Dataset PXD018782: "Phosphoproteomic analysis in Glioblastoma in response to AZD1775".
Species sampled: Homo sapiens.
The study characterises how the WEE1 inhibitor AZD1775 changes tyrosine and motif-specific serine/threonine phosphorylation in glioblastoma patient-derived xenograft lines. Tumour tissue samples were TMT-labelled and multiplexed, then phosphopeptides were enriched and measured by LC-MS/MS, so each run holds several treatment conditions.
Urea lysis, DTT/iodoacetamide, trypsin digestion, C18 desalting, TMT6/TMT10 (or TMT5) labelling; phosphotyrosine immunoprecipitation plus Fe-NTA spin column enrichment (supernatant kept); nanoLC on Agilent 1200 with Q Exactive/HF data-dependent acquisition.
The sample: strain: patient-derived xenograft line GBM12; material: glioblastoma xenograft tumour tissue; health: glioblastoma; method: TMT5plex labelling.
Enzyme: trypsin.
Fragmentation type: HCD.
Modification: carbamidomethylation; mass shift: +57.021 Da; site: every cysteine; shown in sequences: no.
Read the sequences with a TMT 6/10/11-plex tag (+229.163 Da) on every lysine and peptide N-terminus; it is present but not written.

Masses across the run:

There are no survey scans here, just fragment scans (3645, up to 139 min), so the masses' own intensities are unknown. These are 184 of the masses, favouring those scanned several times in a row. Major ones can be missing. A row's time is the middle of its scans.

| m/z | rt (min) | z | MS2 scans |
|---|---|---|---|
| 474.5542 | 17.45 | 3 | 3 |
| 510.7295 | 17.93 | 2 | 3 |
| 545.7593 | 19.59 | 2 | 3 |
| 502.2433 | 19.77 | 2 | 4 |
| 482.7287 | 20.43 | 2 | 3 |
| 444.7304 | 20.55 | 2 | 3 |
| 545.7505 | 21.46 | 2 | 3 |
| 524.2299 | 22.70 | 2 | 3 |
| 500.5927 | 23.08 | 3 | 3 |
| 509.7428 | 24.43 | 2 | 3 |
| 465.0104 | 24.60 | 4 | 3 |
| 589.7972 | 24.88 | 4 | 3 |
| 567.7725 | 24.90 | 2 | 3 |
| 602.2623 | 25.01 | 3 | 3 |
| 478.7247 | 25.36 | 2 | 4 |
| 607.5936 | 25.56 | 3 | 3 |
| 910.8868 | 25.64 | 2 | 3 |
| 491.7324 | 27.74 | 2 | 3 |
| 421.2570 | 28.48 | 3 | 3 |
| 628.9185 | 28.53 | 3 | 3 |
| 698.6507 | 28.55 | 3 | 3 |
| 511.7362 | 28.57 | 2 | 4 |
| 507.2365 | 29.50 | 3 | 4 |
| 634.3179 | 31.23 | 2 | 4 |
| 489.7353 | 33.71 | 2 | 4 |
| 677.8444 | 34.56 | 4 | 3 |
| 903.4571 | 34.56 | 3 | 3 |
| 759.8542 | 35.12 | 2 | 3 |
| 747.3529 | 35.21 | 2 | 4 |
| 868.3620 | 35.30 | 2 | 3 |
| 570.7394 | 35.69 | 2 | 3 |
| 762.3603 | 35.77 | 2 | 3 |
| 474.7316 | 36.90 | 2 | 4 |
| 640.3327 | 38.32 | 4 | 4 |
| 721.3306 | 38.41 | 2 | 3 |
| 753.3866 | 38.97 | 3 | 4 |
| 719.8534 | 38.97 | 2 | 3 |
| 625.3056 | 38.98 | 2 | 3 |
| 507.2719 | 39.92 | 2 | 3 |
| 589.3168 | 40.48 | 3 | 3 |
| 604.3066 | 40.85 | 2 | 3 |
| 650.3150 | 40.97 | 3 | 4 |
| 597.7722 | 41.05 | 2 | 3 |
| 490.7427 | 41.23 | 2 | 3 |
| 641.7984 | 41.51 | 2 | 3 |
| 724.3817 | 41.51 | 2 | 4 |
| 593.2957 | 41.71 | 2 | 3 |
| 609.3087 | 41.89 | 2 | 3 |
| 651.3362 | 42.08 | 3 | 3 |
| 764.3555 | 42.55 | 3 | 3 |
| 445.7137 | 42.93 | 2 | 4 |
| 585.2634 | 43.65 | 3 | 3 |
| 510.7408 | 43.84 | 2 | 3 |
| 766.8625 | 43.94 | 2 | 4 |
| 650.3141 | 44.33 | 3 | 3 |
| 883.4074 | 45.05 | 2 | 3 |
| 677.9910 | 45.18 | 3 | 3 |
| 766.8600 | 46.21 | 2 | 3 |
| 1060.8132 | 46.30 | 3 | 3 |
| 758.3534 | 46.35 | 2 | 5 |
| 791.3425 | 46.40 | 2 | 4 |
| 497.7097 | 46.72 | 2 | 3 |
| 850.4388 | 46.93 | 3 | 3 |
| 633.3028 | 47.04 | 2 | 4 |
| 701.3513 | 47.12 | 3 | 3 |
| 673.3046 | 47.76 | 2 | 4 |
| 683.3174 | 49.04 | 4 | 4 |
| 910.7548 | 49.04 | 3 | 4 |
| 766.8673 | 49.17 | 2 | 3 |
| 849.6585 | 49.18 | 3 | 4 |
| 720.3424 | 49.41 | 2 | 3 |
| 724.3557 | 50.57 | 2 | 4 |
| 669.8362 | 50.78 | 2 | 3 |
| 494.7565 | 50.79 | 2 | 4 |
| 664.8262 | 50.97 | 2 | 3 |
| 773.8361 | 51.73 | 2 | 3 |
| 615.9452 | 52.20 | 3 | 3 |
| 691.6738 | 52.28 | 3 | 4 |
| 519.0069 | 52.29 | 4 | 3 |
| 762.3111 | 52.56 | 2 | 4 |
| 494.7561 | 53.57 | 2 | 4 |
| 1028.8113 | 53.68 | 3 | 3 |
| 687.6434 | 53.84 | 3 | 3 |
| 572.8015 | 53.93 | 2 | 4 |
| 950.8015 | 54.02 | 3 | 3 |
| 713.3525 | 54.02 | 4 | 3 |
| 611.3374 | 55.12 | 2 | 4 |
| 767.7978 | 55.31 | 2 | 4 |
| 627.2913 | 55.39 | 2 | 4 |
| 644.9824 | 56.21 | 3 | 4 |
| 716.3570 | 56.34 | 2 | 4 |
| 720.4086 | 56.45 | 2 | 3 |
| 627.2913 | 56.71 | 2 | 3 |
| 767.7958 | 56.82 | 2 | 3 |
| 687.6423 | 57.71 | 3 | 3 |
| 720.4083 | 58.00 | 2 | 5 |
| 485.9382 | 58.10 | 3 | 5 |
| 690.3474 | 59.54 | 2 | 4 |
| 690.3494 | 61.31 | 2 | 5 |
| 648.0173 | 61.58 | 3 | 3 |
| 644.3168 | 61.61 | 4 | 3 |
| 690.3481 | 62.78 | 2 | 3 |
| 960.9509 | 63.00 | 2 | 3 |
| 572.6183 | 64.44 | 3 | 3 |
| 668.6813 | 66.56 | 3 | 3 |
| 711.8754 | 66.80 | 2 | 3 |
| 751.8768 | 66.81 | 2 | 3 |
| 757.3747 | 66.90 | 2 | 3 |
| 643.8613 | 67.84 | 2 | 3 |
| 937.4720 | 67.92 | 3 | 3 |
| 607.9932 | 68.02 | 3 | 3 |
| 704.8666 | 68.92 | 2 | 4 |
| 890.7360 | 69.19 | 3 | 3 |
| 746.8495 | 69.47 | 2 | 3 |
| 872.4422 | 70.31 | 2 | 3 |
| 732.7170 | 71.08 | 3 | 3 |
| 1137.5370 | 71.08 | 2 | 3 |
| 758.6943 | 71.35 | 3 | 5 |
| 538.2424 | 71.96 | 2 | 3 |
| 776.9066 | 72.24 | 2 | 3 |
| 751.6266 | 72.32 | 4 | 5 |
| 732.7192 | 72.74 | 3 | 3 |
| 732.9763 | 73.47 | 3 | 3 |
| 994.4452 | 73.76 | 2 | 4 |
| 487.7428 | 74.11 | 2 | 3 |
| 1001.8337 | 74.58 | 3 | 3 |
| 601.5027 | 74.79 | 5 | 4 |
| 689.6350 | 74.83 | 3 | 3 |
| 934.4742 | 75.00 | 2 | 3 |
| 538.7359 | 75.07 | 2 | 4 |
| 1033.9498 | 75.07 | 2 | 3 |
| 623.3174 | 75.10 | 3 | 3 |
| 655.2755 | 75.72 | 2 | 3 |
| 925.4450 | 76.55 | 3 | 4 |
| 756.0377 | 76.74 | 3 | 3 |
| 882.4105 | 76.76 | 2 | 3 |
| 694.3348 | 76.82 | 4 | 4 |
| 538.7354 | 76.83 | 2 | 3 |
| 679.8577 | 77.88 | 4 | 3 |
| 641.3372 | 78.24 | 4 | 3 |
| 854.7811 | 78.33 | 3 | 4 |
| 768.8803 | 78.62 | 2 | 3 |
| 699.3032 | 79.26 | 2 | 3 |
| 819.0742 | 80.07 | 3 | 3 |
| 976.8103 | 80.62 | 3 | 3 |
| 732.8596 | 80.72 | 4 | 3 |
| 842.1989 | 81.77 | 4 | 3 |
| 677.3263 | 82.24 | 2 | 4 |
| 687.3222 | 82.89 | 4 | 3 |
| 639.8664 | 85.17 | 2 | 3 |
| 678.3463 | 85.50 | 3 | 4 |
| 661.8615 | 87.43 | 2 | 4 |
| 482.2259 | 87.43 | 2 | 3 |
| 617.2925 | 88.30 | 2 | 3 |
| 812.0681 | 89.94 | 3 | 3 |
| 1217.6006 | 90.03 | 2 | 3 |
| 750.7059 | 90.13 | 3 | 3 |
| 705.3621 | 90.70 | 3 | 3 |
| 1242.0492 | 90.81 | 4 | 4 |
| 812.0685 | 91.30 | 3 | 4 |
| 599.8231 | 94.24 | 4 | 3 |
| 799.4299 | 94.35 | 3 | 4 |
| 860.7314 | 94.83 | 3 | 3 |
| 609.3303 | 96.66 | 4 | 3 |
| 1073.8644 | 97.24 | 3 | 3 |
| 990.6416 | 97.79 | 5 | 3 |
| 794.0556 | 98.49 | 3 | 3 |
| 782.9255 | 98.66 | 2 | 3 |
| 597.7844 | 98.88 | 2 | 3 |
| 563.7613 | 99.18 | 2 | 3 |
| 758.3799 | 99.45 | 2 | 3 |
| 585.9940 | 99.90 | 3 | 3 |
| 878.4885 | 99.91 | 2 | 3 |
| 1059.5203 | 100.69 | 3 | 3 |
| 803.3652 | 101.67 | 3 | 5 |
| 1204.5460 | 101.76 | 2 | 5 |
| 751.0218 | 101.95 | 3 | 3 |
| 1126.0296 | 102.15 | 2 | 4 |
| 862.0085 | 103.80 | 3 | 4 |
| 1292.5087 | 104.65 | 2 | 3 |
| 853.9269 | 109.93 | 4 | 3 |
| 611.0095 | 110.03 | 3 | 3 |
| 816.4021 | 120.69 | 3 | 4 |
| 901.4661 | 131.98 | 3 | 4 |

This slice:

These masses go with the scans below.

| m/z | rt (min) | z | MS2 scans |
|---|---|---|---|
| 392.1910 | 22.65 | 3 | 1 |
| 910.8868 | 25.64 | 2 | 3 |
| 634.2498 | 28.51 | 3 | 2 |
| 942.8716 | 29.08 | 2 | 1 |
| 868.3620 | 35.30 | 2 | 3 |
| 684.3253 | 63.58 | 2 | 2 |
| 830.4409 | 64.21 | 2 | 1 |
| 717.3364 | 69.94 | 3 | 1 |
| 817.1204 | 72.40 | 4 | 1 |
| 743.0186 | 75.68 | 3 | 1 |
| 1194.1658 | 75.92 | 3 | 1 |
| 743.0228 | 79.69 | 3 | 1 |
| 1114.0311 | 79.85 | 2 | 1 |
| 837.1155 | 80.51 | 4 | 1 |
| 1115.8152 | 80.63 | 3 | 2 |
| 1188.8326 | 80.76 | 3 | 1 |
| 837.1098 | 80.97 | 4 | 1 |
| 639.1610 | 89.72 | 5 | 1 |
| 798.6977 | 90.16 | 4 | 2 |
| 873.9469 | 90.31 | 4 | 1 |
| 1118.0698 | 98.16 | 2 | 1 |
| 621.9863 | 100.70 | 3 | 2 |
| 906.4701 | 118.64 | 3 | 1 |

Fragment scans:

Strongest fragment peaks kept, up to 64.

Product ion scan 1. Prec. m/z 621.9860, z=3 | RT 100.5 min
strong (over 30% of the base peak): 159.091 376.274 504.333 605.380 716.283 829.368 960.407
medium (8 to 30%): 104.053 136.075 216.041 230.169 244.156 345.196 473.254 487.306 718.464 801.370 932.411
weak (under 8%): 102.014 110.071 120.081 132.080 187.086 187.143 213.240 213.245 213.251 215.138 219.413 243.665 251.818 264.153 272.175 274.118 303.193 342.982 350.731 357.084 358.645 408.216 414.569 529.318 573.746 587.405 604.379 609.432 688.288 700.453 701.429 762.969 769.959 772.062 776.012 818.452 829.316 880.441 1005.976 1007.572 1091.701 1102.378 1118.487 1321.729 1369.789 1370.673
Proposed peptides:
1) DQY(ph)LMWLTQK, probability 0.99
Explained peaks:
mz,ion
376.274,y1
504.333,y2
605.380,y3
303.193,y3²⁺
718.464,y4
345.196,b1
473.254,b2
716.283,b3
829.368,b4
960.407,b5
487.306,y2-NH3
244.156,y2-NH3²⁺
700.453,y4-H2O
350.731,y4-H2O²⁺
688.288,a3
801.370,a4
932.411,a5
187.143,int(LT-CO)
215.138,int(LT)
104.053,Imm-M
136.075,Imm-Y
159.091,Imm-W
216.041,Imm-Y(ph)
230.169,tag ion

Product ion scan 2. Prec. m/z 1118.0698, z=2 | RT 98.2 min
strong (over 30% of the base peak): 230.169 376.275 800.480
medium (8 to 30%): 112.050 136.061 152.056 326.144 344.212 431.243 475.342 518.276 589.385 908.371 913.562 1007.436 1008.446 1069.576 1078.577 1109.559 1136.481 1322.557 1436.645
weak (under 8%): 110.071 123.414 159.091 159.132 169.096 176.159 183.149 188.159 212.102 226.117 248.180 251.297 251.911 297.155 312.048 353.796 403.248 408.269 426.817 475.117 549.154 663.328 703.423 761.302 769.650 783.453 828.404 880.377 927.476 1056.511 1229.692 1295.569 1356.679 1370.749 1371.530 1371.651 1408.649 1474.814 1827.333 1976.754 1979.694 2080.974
Proposed peptides:
1) NSSY(ph)FVEWIPNNVK, probability 0.99
Explained peaks:
mz,ion
376.275,y1
475.342,y2
589.385,y3
703.423,y4
800.480,y5
913.562,y6
1474.814,y10
344.212,b1
431.243,b2
518.276,b3
761.302,b4
908.371,b5
1007.436,b6
1136.481,b7
1322.557,b8
783.453,y5-NH3
403.248,a2
880.377,a5
212.102,int(PN)
326.144,int(PNN)
159.091,Imm-W
230.169,tag ion
1008.446,b6 13C

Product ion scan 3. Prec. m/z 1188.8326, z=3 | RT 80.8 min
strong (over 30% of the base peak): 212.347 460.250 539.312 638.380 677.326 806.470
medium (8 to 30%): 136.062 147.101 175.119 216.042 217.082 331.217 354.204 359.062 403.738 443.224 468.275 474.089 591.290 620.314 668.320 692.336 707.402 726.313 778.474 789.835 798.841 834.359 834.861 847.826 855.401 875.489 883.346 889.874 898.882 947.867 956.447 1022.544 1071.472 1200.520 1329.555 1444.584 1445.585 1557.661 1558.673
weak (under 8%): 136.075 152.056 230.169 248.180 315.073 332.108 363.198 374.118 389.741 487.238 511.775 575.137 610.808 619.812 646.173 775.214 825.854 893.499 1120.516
Proposed peptides:
1) THAVS(ph)VSETDDY(ph)AEIIDEEDTYTMPSTR, probability 0.99
Explained peaks:
mz,ion
175.119,y1
363.198,y3
460.250,y4
591.290,y5
692.336,y6
855.401,y7
956.447,y8
1071.472,y9
1200.520,y10
1329.555,y11
1444.584,y12
1557.661,y13
331.217,b1
468.275,b2
539.312,b3
638.380,b4
1120.516,b8
726.313,b11²⁺
847.826,b12²⁺
883.346,b13²⁺
947.867,b14²⁺
443.224,y4-NH3
707.402,b5-H3PO4
354.204,b5-H3PO4²⁺
806.470,b6-H3PO4
403.738,b6-H3PO4²⁺
893.499,b7-H3PO4
487.238,b7-H2O²⁺
1022.544,b8-H3PO4
511.775,b8-H3PO4²⁺
619.812,b10-H3PO4²⁺
677.326,b11-H3PO4²⁺
798.841,b12-H3PO4²⁺
834.359,b13-H3PO4²⁺
898.882,b14-H3PO4²⁺
217.082,int(SE)
315.073,int(Y(ph)A)
332.108,int(TDD)
359.062,int(DY(ph))
374.118,int(DEE)
474.089,int(DDY(ph))
575.137,int(TDDY(ph))
136.075,Imm-Y
216.042,Imm-Y(ph)
230.169,tag ion
620.314,b10-H3PO4²⁺ 13C
834.861,b13-H3PO4²⁺ 13C
1445.585,y12 13C
1558.673,y13 13C

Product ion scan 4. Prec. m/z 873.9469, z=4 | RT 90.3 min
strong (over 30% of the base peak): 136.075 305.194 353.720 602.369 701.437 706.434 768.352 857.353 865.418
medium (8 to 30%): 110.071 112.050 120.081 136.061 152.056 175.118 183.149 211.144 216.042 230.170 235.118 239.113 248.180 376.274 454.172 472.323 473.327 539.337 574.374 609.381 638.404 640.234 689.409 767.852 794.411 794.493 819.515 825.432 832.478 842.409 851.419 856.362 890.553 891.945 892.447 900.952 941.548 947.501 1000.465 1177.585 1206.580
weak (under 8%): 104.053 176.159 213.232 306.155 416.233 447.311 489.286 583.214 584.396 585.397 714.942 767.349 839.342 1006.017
Proposed peptides:
1) TTGIVMDSGDGVTHTVPIY(ph)EGYALPHAILR, probability 0.65
2) TTGIVMDSGDGVTHTVPIYEGY(ph)ALPHAILR, probability 0.20
Explained peaks (first sequence):
mz,ion
175.118,y1
472.323,y4
609.381,y5
305.194,y5²⁺
706.434,y6
353.720,y6²⁺
819.515,y7
890.553,y8
489.286,b3
602.369,b4
701.437,b5
832.478,b6
947.501,b7
1206.580,b10
851.419,b15²⁺
900.952,b16²⁺
1006.017,b18²⁺
689.409,y6-NH3
842.409,b15-H2O²⁺
891.945,b16-H2O²⁺
574.374,a4
183.149,int(PI-CO)
211.144,int(PI)
235.118,int(PH)
239.113,int(TH)
306.155,int(PHA)
454.172,int(PIY(ph))
583.214,int(PIY(ph)E)
640.234,int(PIY(ph)EG)
104.053,Imm-M
110.071,Imm-H
136.075,Imm-Y
216.042,Imm-Y(ph)
230.170,tag ion
892.447,b16-H2O²⁺ 13C

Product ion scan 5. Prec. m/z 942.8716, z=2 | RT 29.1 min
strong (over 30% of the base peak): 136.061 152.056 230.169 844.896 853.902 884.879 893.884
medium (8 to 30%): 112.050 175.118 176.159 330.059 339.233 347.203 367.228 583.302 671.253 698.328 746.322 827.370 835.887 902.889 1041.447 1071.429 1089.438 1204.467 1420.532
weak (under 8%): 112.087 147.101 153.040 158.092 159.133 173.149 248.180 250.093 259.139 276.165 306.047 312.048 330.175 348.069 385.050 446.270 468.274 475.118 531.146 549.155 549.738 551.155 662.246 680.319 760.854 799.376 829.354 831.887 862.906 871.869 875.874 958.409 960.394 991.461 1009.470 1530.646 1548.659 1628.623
Proposed peptides:
1) HTDDEMT(ph)GY(ph)VATR, probability 0.99
Explained peaks:
mz,ion
175.118,y1
276.165,y2
347.203,y3
446.270,y4
746.322,y6
367.228,b1
468.274,b2
583.302,b3
698.328,b4
827.370,b5
958.409,b6
158.092,y1-NH3
259.139,y2-NH3
330.175,y3-NH3
829.354,y7-H3PO4
960.394,y8-H3PO4
1089.438,y9-H3PO4
1204.467,y10-H3PO4
1420.532,y12-H3PO4
680.319,b4-H2O
1041.447,b7-H3PO4
549.738,b8-H3PO4²⁺
671.253,b9-H3PO4²⁺
339.233,a1
799.376,a5
893.884,prec-H3PO4²⁺
112.087,Imm-R-NH3
230.169,tag ion

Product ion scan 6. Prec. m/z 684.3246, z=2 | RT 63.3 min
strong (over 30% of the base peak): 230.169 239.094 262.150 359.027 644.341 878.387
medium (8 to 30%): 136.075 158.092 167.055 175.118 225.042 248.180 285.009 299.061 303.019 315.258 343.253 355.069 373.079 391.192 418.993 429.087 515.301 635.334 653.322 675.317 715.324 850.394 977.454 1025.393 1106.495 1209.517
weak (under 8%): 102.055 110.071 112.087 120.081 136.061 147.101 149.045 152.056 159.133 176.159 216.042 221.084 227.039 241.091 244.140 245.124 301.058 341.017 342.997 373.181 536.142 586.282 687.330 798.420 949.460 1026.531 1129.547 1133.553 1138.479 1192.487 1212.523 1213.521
Proposed peptides:
1) IY(ph)EYVESR, probability 0.99
Explained peaks:
mz,ion
175.118,y1
262.150,y2
391.192,y3
653.322,y5
1025.393,y7
343.253,b1
586.282,b2
715.324,b3
878.387,b4
977.454,b5
1106.495,b6
158.092,y1-NH3
244.140,y2-H2O
245.124,y2-NH3
373.181,y3-H2O
315.258,a1
687.330,a3
850.394,a4
949.460,a5
635.334,prec-H3PO4²⁺
675.317,prec-H2O²⁺
536.142,int(Y(ph)EY)
102.055,Imm-E
112.087,Imm-R-NH3
136.075,Imm-Y
216.042,Imm-Y(ph)
230.169,tag ion

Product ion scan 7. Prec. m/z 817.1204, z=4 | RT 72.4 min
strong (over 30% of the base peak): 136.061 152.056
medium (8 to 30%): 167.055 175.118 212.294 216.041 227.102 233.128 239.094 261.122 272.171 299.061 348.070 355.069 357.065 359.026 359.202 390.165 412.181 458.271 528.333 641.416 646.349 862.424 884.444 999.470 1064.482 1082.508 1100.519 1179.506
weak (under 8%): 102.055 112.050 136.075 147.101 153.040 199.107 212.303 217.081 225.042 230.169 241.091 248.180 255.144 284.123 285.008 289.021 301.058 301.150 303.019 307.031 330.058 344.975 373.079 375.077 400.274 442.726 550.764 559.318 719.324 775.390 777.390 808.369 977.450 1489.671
Proposed peptides:
1) GIQLY(ph)DTPYEPEGQSVDSDSESTVSPR, probability 0.99
Explained peaks:
mz,ion
175.118,y1
272.171,y2
359.202,y3
458.271,y4
559.318,y5
646.349,y6
775.390,y7
862.424,y8
977.450,y9
1064.482,y10
1179.506,y11
400.274,b2
528.333,b3
641.416,b4
884.444,b5
999.470,b6
1100.519,b7
1489.671,b10
255.144,y2-NH3
1082.508,b7-H2O
284.123,int(PEG)
390.165,int(PYE)
412.181,int(PEGQ)
102.055,Imm-E
136.075,Imm-Y
216.041,Imm-Y(ph)
230.169,tag ion

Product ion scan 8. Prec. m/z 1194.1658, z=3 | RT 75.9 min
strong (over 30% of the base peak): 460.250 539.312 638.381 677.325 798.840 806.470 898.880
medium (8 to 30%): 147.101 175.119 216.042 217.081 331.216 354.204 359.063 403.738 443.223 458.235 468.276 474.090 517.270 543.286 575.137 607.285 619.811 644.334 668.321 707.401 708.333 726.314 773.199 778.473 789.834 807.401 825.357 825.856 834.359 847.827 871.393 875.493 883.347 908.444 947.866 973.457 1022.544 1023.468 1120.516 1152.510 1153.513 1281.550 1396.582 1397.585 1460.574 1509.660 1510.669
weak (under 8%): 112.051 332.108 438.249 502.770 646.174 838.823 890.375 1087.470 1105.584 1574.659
Relative to scan 3, this peptide measures about 16.00 Da heavier. Recurring here: scan 3's b4, b8, b11²⁺, b12²⁺, b13²⁺, b14²⁺, y1 and y4. Moved by the same mass: scan 3's y5 to 607.285, y6 to 708.333, y7 to 871.393, y9 to 1087.470, y12 to 1460.574.
Proposed peptides:
1) THAVS(ph)VSETDDY(ph)AEIIDEEDTYTM(ox)PSTR, probability 0.99
Explained peaks:
mz,ion
175.119,y1
460.250,y4
607.285,y5
708.333,y6
871.393,y7
1087.470,y9
1460.574,y12
331.216,b1
468.276,b2
539.312,b3
638.381,b4
1120.516,b8
726.314,b11²⁺
847.827,b12²⁺
883.347,b13²⁺
947.866,b14²⁺
443.223,y4-NH3
543.286,y5-CH4SO
644.334,y6-CH4SO
807.401,y7-CH4SO
908.444,y8-CH4SO
1023.468,y9-CH4SO
1152.510,y10-CH4SO
1281.550,y11-CH4SO
1396.582,y12-CH4SO
1509.660,y13-CH4SO
707.401,b5-H3PO4
354.204,b5-H3PO4²⁺
806.470,b6-H3PO4
403.738,b6-H3PO4²⁺
1022.544,b8-H3PO4
619.811,b10-H3PO4²⁺
677.325,b11-H3PO4²⁺
798.840,b12-H3PO4²⁺
838.823,b12-H2O²⁺
834.359,b13-H3PO4²⁺
898.880,b14-H3PO4²⁺
217.081,int(SE)
332.108,int(TDD)
359.063,int(DY(ph))
474.090,int(DDY(ph))
575.137,int(TDDY(ph))
216.042,Imm-Y(ph)
1153.513,y10-CH4SO 13C
1397.585,y12-CH4SO 13C
1510.669,y13-CH4SO 13C

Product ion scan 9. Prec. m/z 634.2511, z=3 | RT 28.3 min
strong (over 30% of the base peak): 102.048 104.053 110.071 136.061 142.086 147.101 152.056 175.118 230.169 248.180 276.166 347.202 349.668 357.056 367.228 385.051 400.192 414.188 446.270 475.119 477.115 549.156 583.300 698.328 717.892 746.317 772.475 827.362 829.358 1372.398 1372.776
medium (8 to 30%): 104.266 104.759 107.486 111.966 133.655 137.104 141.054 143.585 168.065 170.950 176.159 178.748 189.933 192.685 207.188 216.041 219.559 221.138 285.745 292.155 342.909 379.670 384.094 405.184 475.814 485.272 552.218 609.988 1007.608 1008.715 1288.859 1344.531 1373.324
Against scan 5, the neutral mass is about 16.00 Da heavier. Shared peaks include that scan's b3, b4, b5, y1, y2, y3, y4 and y6.
Proposed peptides:
1) HTDDEM(ox)T(ph)GY(ph)VATR, probability 0.99
Explained peaks:
mz,ion
175.118,y1
276.166,y2
347.202,y3
446.270,y4
746.317,y6
367.228,b1
583.300,b3
292.155,b3²⁺
698.328,b4
349.668,b4²⁺
827.362,b5
414.188,b5²⁺
829.358,y7-H3PO4
405.184,b5-H2O²⁺
104.053,Imm-M
110.071,Imm-H
216.041,Imm-Y(ph)
230.169,tag ion

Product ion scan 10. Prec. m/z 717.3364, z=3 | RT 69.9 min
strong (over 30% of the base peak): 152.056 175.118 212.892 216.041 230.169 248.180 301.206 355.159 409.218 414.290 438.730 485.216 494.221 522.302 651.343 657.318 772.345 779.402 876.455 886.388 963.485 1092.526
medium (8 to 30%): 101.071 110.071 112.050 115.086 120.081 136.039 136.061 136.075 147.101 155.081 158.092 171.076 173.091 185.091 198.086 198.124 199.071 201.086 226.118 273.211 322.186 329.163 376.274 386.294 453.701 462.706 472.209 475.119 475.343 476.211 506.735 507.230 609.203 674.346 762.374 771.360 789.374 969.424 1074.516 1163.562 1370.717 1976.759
Proposed peptides:
1) ALY(ph)DNTAESPQELSFR, probability 0.99
Explained peaks:
mz,ion
175.118,y1
322.186,y2
409.218,y3
522.302,y4
651.343,y5
779.402,y6
876.455,y7
438.730,y7²⁺
963.485,y8
1092.526,y9
1163.562,y10
301.206,b1
414.290,b2
657.318,b3
772.345,b4
886.388,b5
158.092,y1-NH3
762.374,y6-NH3
1074.516,y9-H2O
969.424,b6-H2O
273.211,a1
386.294,a2
155.081,int(TA-H2O)
173.091,int(TA)
185.091,int(SP)
198.124,int(PQ-CO)
201.086,int(AE)
226.118,int(PQ)
355.159,int(PQE)
101.071,Imm-Q
120.081,Imm-F
136.075,Imm-Y
216.041,Imm-Y(ph)
230.169,tag ion

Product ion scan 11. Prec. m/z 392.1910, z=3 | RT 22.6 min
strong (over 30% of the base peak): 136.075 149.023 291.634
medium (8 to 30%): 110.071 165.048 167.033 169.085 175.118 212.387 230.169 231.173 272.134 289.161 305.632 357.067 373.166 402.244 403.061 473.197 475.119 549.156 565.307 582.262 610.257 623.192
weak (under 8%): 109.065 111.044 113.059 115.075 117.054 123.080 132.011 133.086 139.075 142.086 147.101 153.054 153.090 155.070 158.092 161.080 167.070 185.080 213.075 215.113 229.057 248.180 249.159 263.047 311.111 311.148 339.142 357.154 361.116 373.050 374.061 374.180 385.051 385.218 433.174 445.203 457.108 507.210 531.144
Proposed peptides:
1) Y(ph)HYLGGR, probability 0.99
Explained peaks:
mz,ion
175.118,y1
289.161,y3
402.244,y4
565.307,y5
473.197,b1
610.257,b2
305.632,b2²⁺
158.092,y1-NH3
215.113,y2-NH3
272.134,y3-NH3
385.218,y4-NH3
445.203,a1
582.262,a2
110.071,Imm-H
136.075,Imm-Y
230.169,tag ion

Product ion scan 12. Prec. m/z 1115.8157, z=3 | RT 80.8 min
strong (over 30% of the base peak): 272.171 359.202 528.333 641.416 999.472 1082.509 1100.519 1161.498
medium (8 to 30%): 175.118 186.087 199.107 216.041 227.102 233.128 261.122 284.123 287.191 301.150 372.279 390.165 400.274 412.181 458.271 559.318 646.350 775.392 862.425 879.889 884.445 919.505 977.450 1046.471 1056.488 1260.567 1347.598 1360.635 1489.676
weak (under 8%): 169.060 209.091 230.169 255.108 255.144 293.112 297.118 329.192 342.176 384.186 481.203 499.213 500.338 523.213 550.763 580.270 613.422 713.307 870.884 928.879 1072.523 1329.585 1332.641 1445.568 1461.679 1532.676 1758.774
Relative to scan 7, this peptide measures about 79.97 Da heavier. Recurring here: scan 7's y2, y3, y4, y5, y6, y7, y8 and y9.
Proposed peptides:
1) GIQLY(ph)DTPYEPEGQSVDS(ph)DSESTVSPR, probability 0.99
Explained peaks:
mz,ion
175.118,y1
272.171,y2
359.202,y3
458.271,y4
559.318,y5
646.350,y6
775.392,y7
862.425,y8
977.450,y9
1445.568,y13
928.879,y17²⁺
287.191,b1
400.274,b2
528.333,b3
641.416,b4
884.445,b5
999.472,b6
1100.519,b7
1360.635,b9
1489.676,b10
255.144,y2-NH3
342.176,y3-NH3
1046.471,y10-H3PO4
1161.498,y11-H3PO4
1260.567,y12-H3PO4
1347.598,y13-H3PO4
1532.676,y15-H3PO4
1758.774,y17-H3PO4
879.889,y17-H3PO4²⁺
1082.509,b7-H2O
372.279,a2
500.338,a3
613.422,a4
1072.523,a7
1332.641,a9
1461.679,a10
186.087,int(GQ)
199.107,int(TP)
209.091,int(EP-H2O)
227.102,int(EP)
233.128,int(PY-CO)
261.122,int(PY)
284.123,int(PEG)
293.112,int(YE)
390.165,int(PYE)
412.181,int(PEGQ)
499.213,int(PEGQS)
216.041,Imm-Y(ph)
230.169,tag ion

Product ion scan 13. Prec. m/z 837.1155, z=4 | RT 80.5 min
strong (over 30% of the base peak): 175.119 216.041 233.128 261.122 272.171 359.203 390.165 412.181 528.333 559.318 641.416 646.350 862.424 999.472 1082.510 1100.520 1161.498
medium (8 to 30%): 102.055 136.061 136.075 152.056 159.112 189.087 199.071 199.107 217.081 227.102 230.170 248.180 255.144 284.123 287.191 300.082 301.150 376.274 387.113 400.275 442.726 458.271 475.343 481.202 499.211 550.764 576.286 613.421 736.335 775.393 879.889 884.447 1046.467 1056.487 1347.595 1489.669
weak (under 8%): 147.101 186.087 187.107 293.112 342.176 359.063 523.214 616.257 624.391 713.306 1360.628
Same neutral mass as scan 12, in a different charge state and at about the same time. The peaks in common include that scan's y1, y2, y3, y4, y5, y6, y7 and y8.
Proposed peptides:
1) GIQLY(ph)DTPYEPEGQSVDS(ph)DSESTVSPR, probability 0.98
Explained peaks:
mz,ion
175.119,y1
272.171,y2
359.203,y3
458.271,y4
559.318,y5
646.350,y6
775.393,y7
862.424,y8
287.191,b1
400.275,b2
528.333,b3
641.416,b4
884.447,b5
999.472,b6
1100.520,b7
1360.628,b9
1489.669,b10
255.144,y2-NH3
342.176,y3-NH3
1046.467,y10-H3PO4
1161.498,y11-H3PO4
1347.595,y13-H3PO4
879.889,y17-H3PO4²⁺
624.391,b4-NH3
1082.510,b7-H2O
613.421,a4
159.112,int(SV-CO)
186.087,int(GQ)
187.107,int(SV)
189.087,int(ST)
199.071,int(DT-H2O)
199.107,int(TP)
217.081,int(DT)
227.102,int(EP)
233.128,int(PY-CO)
261.122,int(PY)
284.123,int(PEG)
293.112,int(YE)
359.063,int(Y(ph)D)
390.165,int(PYE)
412.181,int(PEGQ)
499.211,int(PEGQS)
616.257,int(PYEPE)
102.055,Imm-E
136.075,Imm-Y
216.041,Imm-Y(ph)
230.170,tag ion

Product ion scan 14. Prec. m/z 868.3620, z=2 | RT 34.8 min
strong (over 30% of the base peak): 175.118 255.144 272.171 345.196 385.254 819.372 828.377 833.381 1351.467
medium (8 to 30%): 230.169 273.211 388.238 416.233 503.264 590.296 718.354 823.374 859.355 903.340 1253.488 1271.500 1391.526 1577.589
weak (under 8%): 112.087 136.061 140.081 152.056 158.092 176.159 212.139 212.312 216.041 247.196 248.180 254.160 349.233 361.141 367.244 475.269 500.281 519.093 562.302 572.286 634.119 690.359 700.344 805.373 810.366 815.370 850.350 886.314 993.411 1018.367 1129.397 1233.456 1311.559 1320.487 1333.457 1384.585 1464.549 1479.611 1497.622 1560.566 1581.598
Proposed peptides:
1) DASSQDCY(ph)DIPR, probability 0.99
Explained peaks:
mz,ion
175.118,y1
272.171,y2
385.254,y3
500.281,y4
903.340,y6
1018.367,y7
1233.456,y9
1320.487,y10
1391.526,y11
345.196,b1
416.233,b2
503.264,b3
590.296,b4
718.354,b5
833.381,b6
993.411,b7
1351.467,b9
1464.549,b10
158.092,y1-NH3
254.160,y2-H2O
255.144,y2-NH3
367.244,y3-H2O
886.314,y6-NH3
1129.397,y8-NH3
572.286,b4-H2O
700.344,b5-H2O
815.370,b6-H2O
1333.457,b9-H2O
388.238,a2
475.269,a3
562.302,a4
690.359,a5
819.372,prec-H3PO4²⁺
859.355,prec-H2O²⁺
519.093,int(DCY(ph))
634.119,int(DCY(ph)D)
112.087,Imm-R-NH3
216.041,Imm-Y(ph)
230.169,tag ion

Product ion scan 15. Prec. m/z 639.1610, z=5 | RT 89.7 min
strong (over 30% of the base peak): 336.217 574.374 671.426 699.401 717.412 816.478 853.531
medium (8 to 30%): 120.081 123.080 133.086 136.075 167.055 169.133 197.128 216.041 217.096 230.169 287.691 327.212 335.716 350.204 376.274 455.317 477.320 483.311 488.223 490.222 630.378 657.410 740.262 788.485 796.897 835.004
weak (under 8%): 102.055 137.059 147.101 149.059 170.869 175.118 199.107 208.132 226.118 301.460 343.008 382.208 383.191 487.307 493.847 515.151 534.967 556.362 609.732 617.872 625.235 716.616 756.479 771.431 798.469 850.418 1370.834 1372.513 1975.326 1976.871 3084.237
Proposed peptides:
1) GPVFSVPVGEIKPQGVY(ph)DIPPTK, probability 0.90
Explained peaks:
mz,ion
376.274,y1
477.320,y2
574.374,y3
287.691,y3²⁺
671.426,y4
336.217,y4²⁺
483.311,b3
630.378,b4
717.412,b5
816.478,b6
835.004,b12²⁺
556.362,y3-H2O
327.212,y4-H2O²⁺
699.401,b5-H2O
798.469,b6-H2O
455.317,a3
788.485,a6
169.133,int(PV-CO)
197.128,int(PV)
199.107,int(PT)
226.118,int(PQ)
382.208,int(PQGV)
383.191,int(PVGE)
515.151,int(GVY(ph)D)
625.235,int(PQGVY(ph))
657.410,int(GEIK)
740.262,int(PQGVY(ph)D)
853.531,int(PVGEIK)
102.055,Imm-E
120.081,Imm-F
136.075,Imm-Y
216.041,Imm-Y(ph)
230.169,tag ion

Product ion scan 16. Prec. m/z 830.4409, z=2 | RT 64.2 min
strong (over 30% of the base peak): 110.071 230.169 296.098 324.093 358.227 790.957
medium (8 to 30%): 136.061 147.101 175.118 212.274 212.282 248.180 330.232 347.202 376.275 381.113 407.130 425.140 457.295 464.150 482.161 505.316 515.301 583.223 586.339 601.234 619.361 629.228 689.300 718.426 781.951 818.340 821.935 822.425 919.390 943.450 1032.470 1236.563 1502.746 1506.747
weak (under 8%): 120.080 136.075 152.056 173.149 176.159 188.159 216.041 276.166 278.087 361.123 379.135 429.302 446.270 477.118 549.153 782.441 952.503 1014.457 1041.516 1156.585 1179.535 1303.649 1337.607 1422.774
Proposed peptides:
1) QVEY(ph)LVNEK, probability 0.99
Explained peaks:
mz,ion
376.275,y1
505.316,y2
619.361,y3
718.426,y4
358.227,b1
457.295,b2
586.339,b3
1041.516,b6
330.232,a1
429.302,a2
136.075,Imm-Y
216.041,Imm-Y(ph)
230.169,tag ion

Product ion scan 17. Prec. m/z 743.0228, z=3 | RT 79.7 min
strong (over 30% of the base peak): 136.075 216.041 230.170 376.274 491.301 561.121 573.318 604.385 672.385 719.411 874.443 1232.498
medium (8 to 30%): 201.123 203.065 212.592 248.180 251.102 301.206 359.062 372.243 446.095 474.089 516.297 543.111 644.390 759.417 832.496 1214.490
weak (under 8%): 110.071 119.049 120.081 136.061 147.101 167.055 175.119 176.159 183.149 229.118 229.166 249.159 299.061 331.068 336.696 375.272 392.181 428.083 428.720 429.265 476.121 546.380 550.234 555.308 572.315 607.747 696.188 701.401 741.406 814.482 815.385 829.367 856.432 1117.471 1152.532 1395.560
Proposed peptides:
1) AAGSGVSDY(ph)DYLDLDK, probability 0.98
Explained peaks:
mz,ion
376.274,y1
491.301,y2
604.385,y3
719.411,y4
832.496,y5
301.206,b1
372.243,b2
429.265,b3
516.297,b4
573.318,b5
672.385,b6
759.417,b7
874.443,b8
1117.471,b9
1232.498,b10
1395.560,b11
701.401,y4-H2O
814.482,y5-H2O
555.308,b5-H2O
741.406,b7-H2O
856.432,b8-H2O
1214.490,b10-H2O
644.390,a6
201.123,int(LD-CO)
203.065,int(SD)
229.118,int(LD)
331.068,int(DY(ph)-CO)
359.062,int(DY(ph))
392.181,int(DYL)
428.083,int(SDY(ph)-H2O)
446.095,int(SDY(ph))
474.089,int(DY(ph)D)
561.121,int(SDY(ph)D)
136.075,Imm-Y
216.041,Imm-Y(ph)
230.170,tag ion

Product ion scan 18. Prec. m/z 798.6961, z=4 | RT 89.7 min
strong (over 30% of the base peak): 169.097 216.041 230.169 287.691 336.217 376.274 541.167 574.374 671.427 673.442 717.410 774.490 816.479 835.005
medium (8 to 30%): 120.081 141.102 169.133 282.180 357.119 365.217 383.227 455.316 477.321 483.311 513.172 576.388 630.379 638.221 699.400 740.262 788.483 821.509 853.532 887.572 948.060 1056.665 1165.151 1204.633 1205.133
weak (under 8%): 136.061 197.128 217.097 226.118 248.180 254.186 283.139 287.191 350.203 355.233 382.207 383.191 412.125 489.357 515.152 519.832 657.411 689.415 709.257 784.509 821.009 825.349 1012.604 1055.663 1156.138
Same neutral mass as scan 15, at another charge and at about the same time. Shared peaks include scan 15's b6, b12²⁺, y1, y2, y3, y3²⁺, y4 and y4²⁺.
Proposed peptides:
1) GPVFSVPVGEIKPQGVY(ph)DIPPTK, probability 0.99
Explained peaks:
mz,ion
376.274,y1
477.321,y2
574.374,y3
287.691,y3²⁺
671.427,y4
336.217,y4²⁺
784.509,y5
287.191,b1
483.311,b3
630.379,b4
717.410,b5
816.479,b6
1012.604,b8
835.005,b12²⁺
1204.633,b18²⁺
699.400,b5-H2O
455.316,a3
689.415,a5
788.483,a6
169.133,int(PV-CO)
197.128,int(PV)
226.118,int(PQ)
283.139,int(PQG)
382.207,int(PQGV)
383.191,int(PVGE)
383.227,int(SVPV)
515.152,int(GVY(ph)D)
657.411,int(GEIK)
740.262,int(PQGVY(ph)D)
853.532,int(PVGEIK)
120.081,Imm-F
216.041,Imm-Y(ph)
230.169,tag ion
1205.133,b18²⁺ 13C

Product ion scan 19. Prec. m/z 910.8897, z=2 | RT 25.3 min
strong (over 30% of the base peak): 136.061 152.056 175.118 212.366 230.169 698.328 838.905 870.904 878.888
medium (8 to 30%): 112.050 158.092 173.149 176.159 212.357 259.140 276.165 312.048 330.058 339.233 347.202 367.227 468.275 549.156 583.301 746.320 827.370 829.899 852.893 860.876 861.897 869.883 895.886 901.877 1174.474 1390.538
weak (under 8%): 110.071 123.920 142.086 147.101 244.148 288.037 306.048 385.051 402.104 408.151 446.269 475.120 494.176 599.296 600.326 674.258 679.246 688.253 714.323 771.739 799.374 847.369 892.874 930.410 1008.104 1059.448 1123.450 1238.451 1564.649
Compared with scan 9, the neutral mass is about 79.97 Da lighter. The peaks in common include that scan's b3, b4, b5, y1, y2, y3, y4 and y6.
Proposed peptides:
1) HTDDEM(ox)TGY(ph)VATR, probability 0.99
Explained peaks:
mz,ion
175.118,y1
276.165,y2
347.202,y3
446.269,y4
746.320,y6
847.369,y7
1123.450,y9
367.227,b1
468.275,b2
583.301,b3
698.328,b4
827.370,b5
688.253,b9²⁺
158.092,y1-NH3
259.140,y2-NH3
930.410,y8-CH4SO
1059.448,y9-CH4SO
1174.474,y10-CH4SO
1390.538,y12-CH4SO
679.246,b9-H2O²⁺
339.233,a1
799.374,a5
861.897,prec-H3PO4²⁺
878.888,prec-CH4SO²⁺
901.877,prec-H2O²⁺
402.104,int(TGY(ph))
110.071,Imm-H
230.169,tag ion

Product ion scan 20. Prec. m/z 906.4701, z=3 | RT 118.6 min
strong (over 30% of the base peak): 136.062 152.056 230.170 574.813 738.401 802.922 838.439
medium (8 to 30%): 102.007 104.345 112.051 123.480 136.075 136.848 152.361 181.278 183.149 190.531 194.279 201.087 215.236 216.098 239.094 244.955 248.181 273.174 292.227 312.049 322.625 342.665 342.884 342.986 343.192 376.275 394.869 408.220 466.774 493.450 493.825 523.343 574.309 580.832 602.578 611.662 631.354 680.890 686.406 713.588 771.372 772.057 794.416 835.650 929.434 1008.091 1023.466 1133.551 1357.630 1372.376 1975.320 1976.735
Proposed peptides:
1) ETKDTDIVDEAIY(ph)YFK, probability 0.98
Explained peaks:
mz,ion
376.275,y1
523.343,y2
686.406,y3
929.434,y4
1357.630,y8
466.774,b4²⁺
574.813,b6²⁺
631.354,b7²⁺
680.890,b8²⁺
738.401,b9²⁺
802.922,b10²⁺
838.439,b11²⁺
794.416,b10-NH3²⁺
136.075,Imm-Y
230.170,tag ion

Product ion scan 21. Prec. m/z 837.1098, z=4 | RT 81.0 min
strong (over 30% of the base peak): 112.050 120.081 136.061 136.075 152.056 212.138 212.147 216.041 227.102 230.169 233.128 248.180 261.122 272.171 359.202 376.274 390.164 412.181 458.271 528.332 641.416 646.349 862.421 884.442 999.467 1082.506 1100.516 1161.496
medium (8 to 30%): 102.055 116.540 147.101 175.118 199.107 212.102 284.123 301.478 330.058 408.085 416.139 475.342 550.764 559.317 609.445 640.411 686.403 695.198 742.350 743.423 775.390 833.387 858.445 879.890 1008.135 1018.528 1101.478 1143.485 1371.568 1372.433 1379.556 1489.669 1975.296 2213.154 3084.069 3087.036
Same neutral mass as scan 12, at another charge and at about the same time. Shared peaks include scan 12's y1, y2, y3, y4, y5, y6, y7 and y8.
Proposed peptides:
1) GIQLY(ph)DTPYEPEGQSVDS(ph)DSESTVSPR, probability 0.95
Explained peaks:
mz,ion
175.118,y1
272.171,y2
359.202,y3
458.271,y4
559.317,y5
646.349,y6
775.390,y7
862.421,y8
528.332,b3
641.416,b4
884.442,b5
999.467,b6
1100.516,b7
1489.669,b10
1161.496,y11-H3PO4
879.890,y17-H3PO4²⁺
1082.506,b7-H2O
199.107,int(TP)
227.102,int(EP)
233.128,int(PY-CO)
261.122,int(PY)
284.123,int(PEG)
390.164,int(PYE)
412.181,int(PEGQ)
102.055,Imm-E
136.075,Imm-Y
216.041,Imm-Y(ph)
230.169,tag ion

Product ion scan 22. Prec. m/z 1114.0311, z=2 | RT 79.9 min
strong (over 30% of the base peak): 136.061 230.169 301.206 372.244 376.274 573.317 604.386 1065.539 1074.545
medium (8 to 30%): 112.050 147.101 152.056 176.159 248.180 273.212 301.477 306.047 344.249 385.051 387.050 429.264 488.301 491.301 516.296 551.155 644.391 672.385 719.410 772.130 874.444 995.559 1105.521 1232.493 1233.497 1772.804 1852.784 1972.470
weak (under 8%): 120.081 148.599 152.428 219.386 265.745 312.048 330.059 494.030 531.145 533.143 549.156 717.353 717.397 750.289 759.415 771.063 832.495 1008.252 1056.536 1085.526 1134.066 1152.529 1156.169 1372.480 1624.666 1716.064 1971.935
Same neutral mass as scan 17, in a different charge state and at about the same time. Shared peaks include that scan's b7, b8, b10, y1, y2, y3, y4 and y5.
Proposed peptides:
1) AAGSGVSDY(ph)DYLDLDK, probability 0.98
Explained peaks:
mz,ion
376.274,y1
491.301,y2
604.386,y3
719.410,y4
832.495,y5
995.559,y6
301.206,b1
372.244,b2
429.264,b3
516.296,b4
573.317,b5
672.385,b6
759.415,b7
874.444,b8
1232.493,b10
273.212,a1
344.249,a2
488.301,a4
644.391,a6
1105.521,prec-NH3²⁺
230.169,tag ion
1233.497,b10 13C

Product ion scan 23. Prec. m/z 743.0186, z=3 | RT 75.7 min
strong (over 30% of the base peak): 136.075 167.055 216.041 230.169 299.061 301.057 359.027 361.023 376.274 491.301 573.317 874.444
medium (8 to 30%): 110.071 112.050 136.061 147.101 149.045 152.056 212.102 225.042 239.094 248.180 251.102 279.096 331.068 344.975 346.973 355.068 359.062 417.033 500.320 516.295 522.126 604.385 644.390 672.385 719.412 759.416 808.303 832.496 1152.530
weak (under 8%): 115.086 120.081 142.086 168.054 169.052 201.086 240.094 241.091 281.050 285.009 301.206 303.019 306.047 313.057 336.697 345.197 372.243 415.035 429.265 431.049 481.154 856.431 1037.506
The same precursor as scan 17, but 4 min earlier. A modification may sit on another residue here, which would move the fragments between the two sites. The peaks in common include that scan's b6, b7, b8, y1, y2, y3, y4 and y5.
Proposed peptides:
1) AAGSGVSDYDY(ph)LDLDK, probability 0.90
Explained peaks:
mz,ion
376.274,y1
491.301,y2
604.385,y3
719.412,y4
832.496,y5
301.206,b1
372.243,b2
429.265,b3
516.295,b4
573.317,b5
672.385,b6
759.416,b7
874.444,b8
1037.506,b9
1152.530,b10
856.431,b8-H2O
644.390,a6
481.154,int(SDYD)
522.126,int(YDY(ph))
136.075,Imm-Y
216.041,Imm-Y(ph)
230.169,tag ion

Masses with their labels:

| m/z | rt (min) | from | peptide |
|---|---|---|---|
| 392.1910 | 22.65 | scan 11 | Y(ph)HYLGGR |
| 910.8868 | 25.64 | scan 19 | HTDDEM(ox)TGY(ph)VATR |
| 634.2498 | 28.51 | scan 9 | HTDDEM(ox)T(ph)GY(ph)VATR |
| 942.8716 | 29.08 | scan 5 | HTDDEMT(ph)GY(ph)VATR |
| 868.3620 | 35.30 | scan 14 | DASSQDCY(ph)DIPR |
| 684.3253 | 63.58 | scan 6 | IY(ph)EYVESR |
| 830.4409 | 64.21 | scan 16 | QVEY(ph)LVNEK |
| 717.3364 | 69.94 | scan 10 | ALY(ph)DNTAESPQELSFR |
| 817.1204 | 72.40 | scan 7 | GIQLY(ph)DTPYEPEGQSVDSDSESTVSPR |
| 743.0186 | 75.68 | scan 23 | AAGSGVSDYDY(ph)LDLDK |
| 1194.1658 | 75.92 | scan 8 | THAVS(ph)VSETDDY(ph)AEIIDEEDTYTM(ox)PSTR |
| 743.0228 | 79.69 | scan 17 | AAGSGVSDY(ph)DYLDLDK |
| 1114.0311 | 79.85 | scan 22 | AAGSGVSDY(ph)DYLDLDK |
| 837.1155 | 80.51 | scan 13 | GIQLY(ph)DTPYEPEGQSVDS(ph)DSESTVSPR |
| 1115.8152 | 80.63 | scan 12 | GIQLY(ph)DTPYEPEGQSVDS(ph)DSESTVSPR |
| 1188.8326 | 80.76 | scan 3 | THAVS(ph)VSETDDY(ph)AEIIDEEDTYTMPSTR |
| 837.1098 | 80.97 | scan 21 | GIQLY(ph)DTPYEPEGQSVDS(ph)DSESTVSPR |
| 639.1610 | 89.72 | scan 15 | GPVFSVPVGEIKPQGVY(ph)DIPPTK |
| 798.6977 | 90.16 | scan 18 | GPVFSVPVGEIKPQGVY(ph)DIPPTK |
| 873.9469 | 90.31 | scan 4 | TTGIVMDSGDGVTHTVPIY(ph)EGYALPHAILR (site uncertain) |
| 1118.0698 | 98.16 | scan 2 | NSSY(ph)FVEWIPNNVK |
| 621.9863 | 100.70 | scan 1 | DQY(ph)LMWLTQK |
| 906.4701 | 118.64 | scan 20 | ETKDTDIVDEAIY(ph)YFK |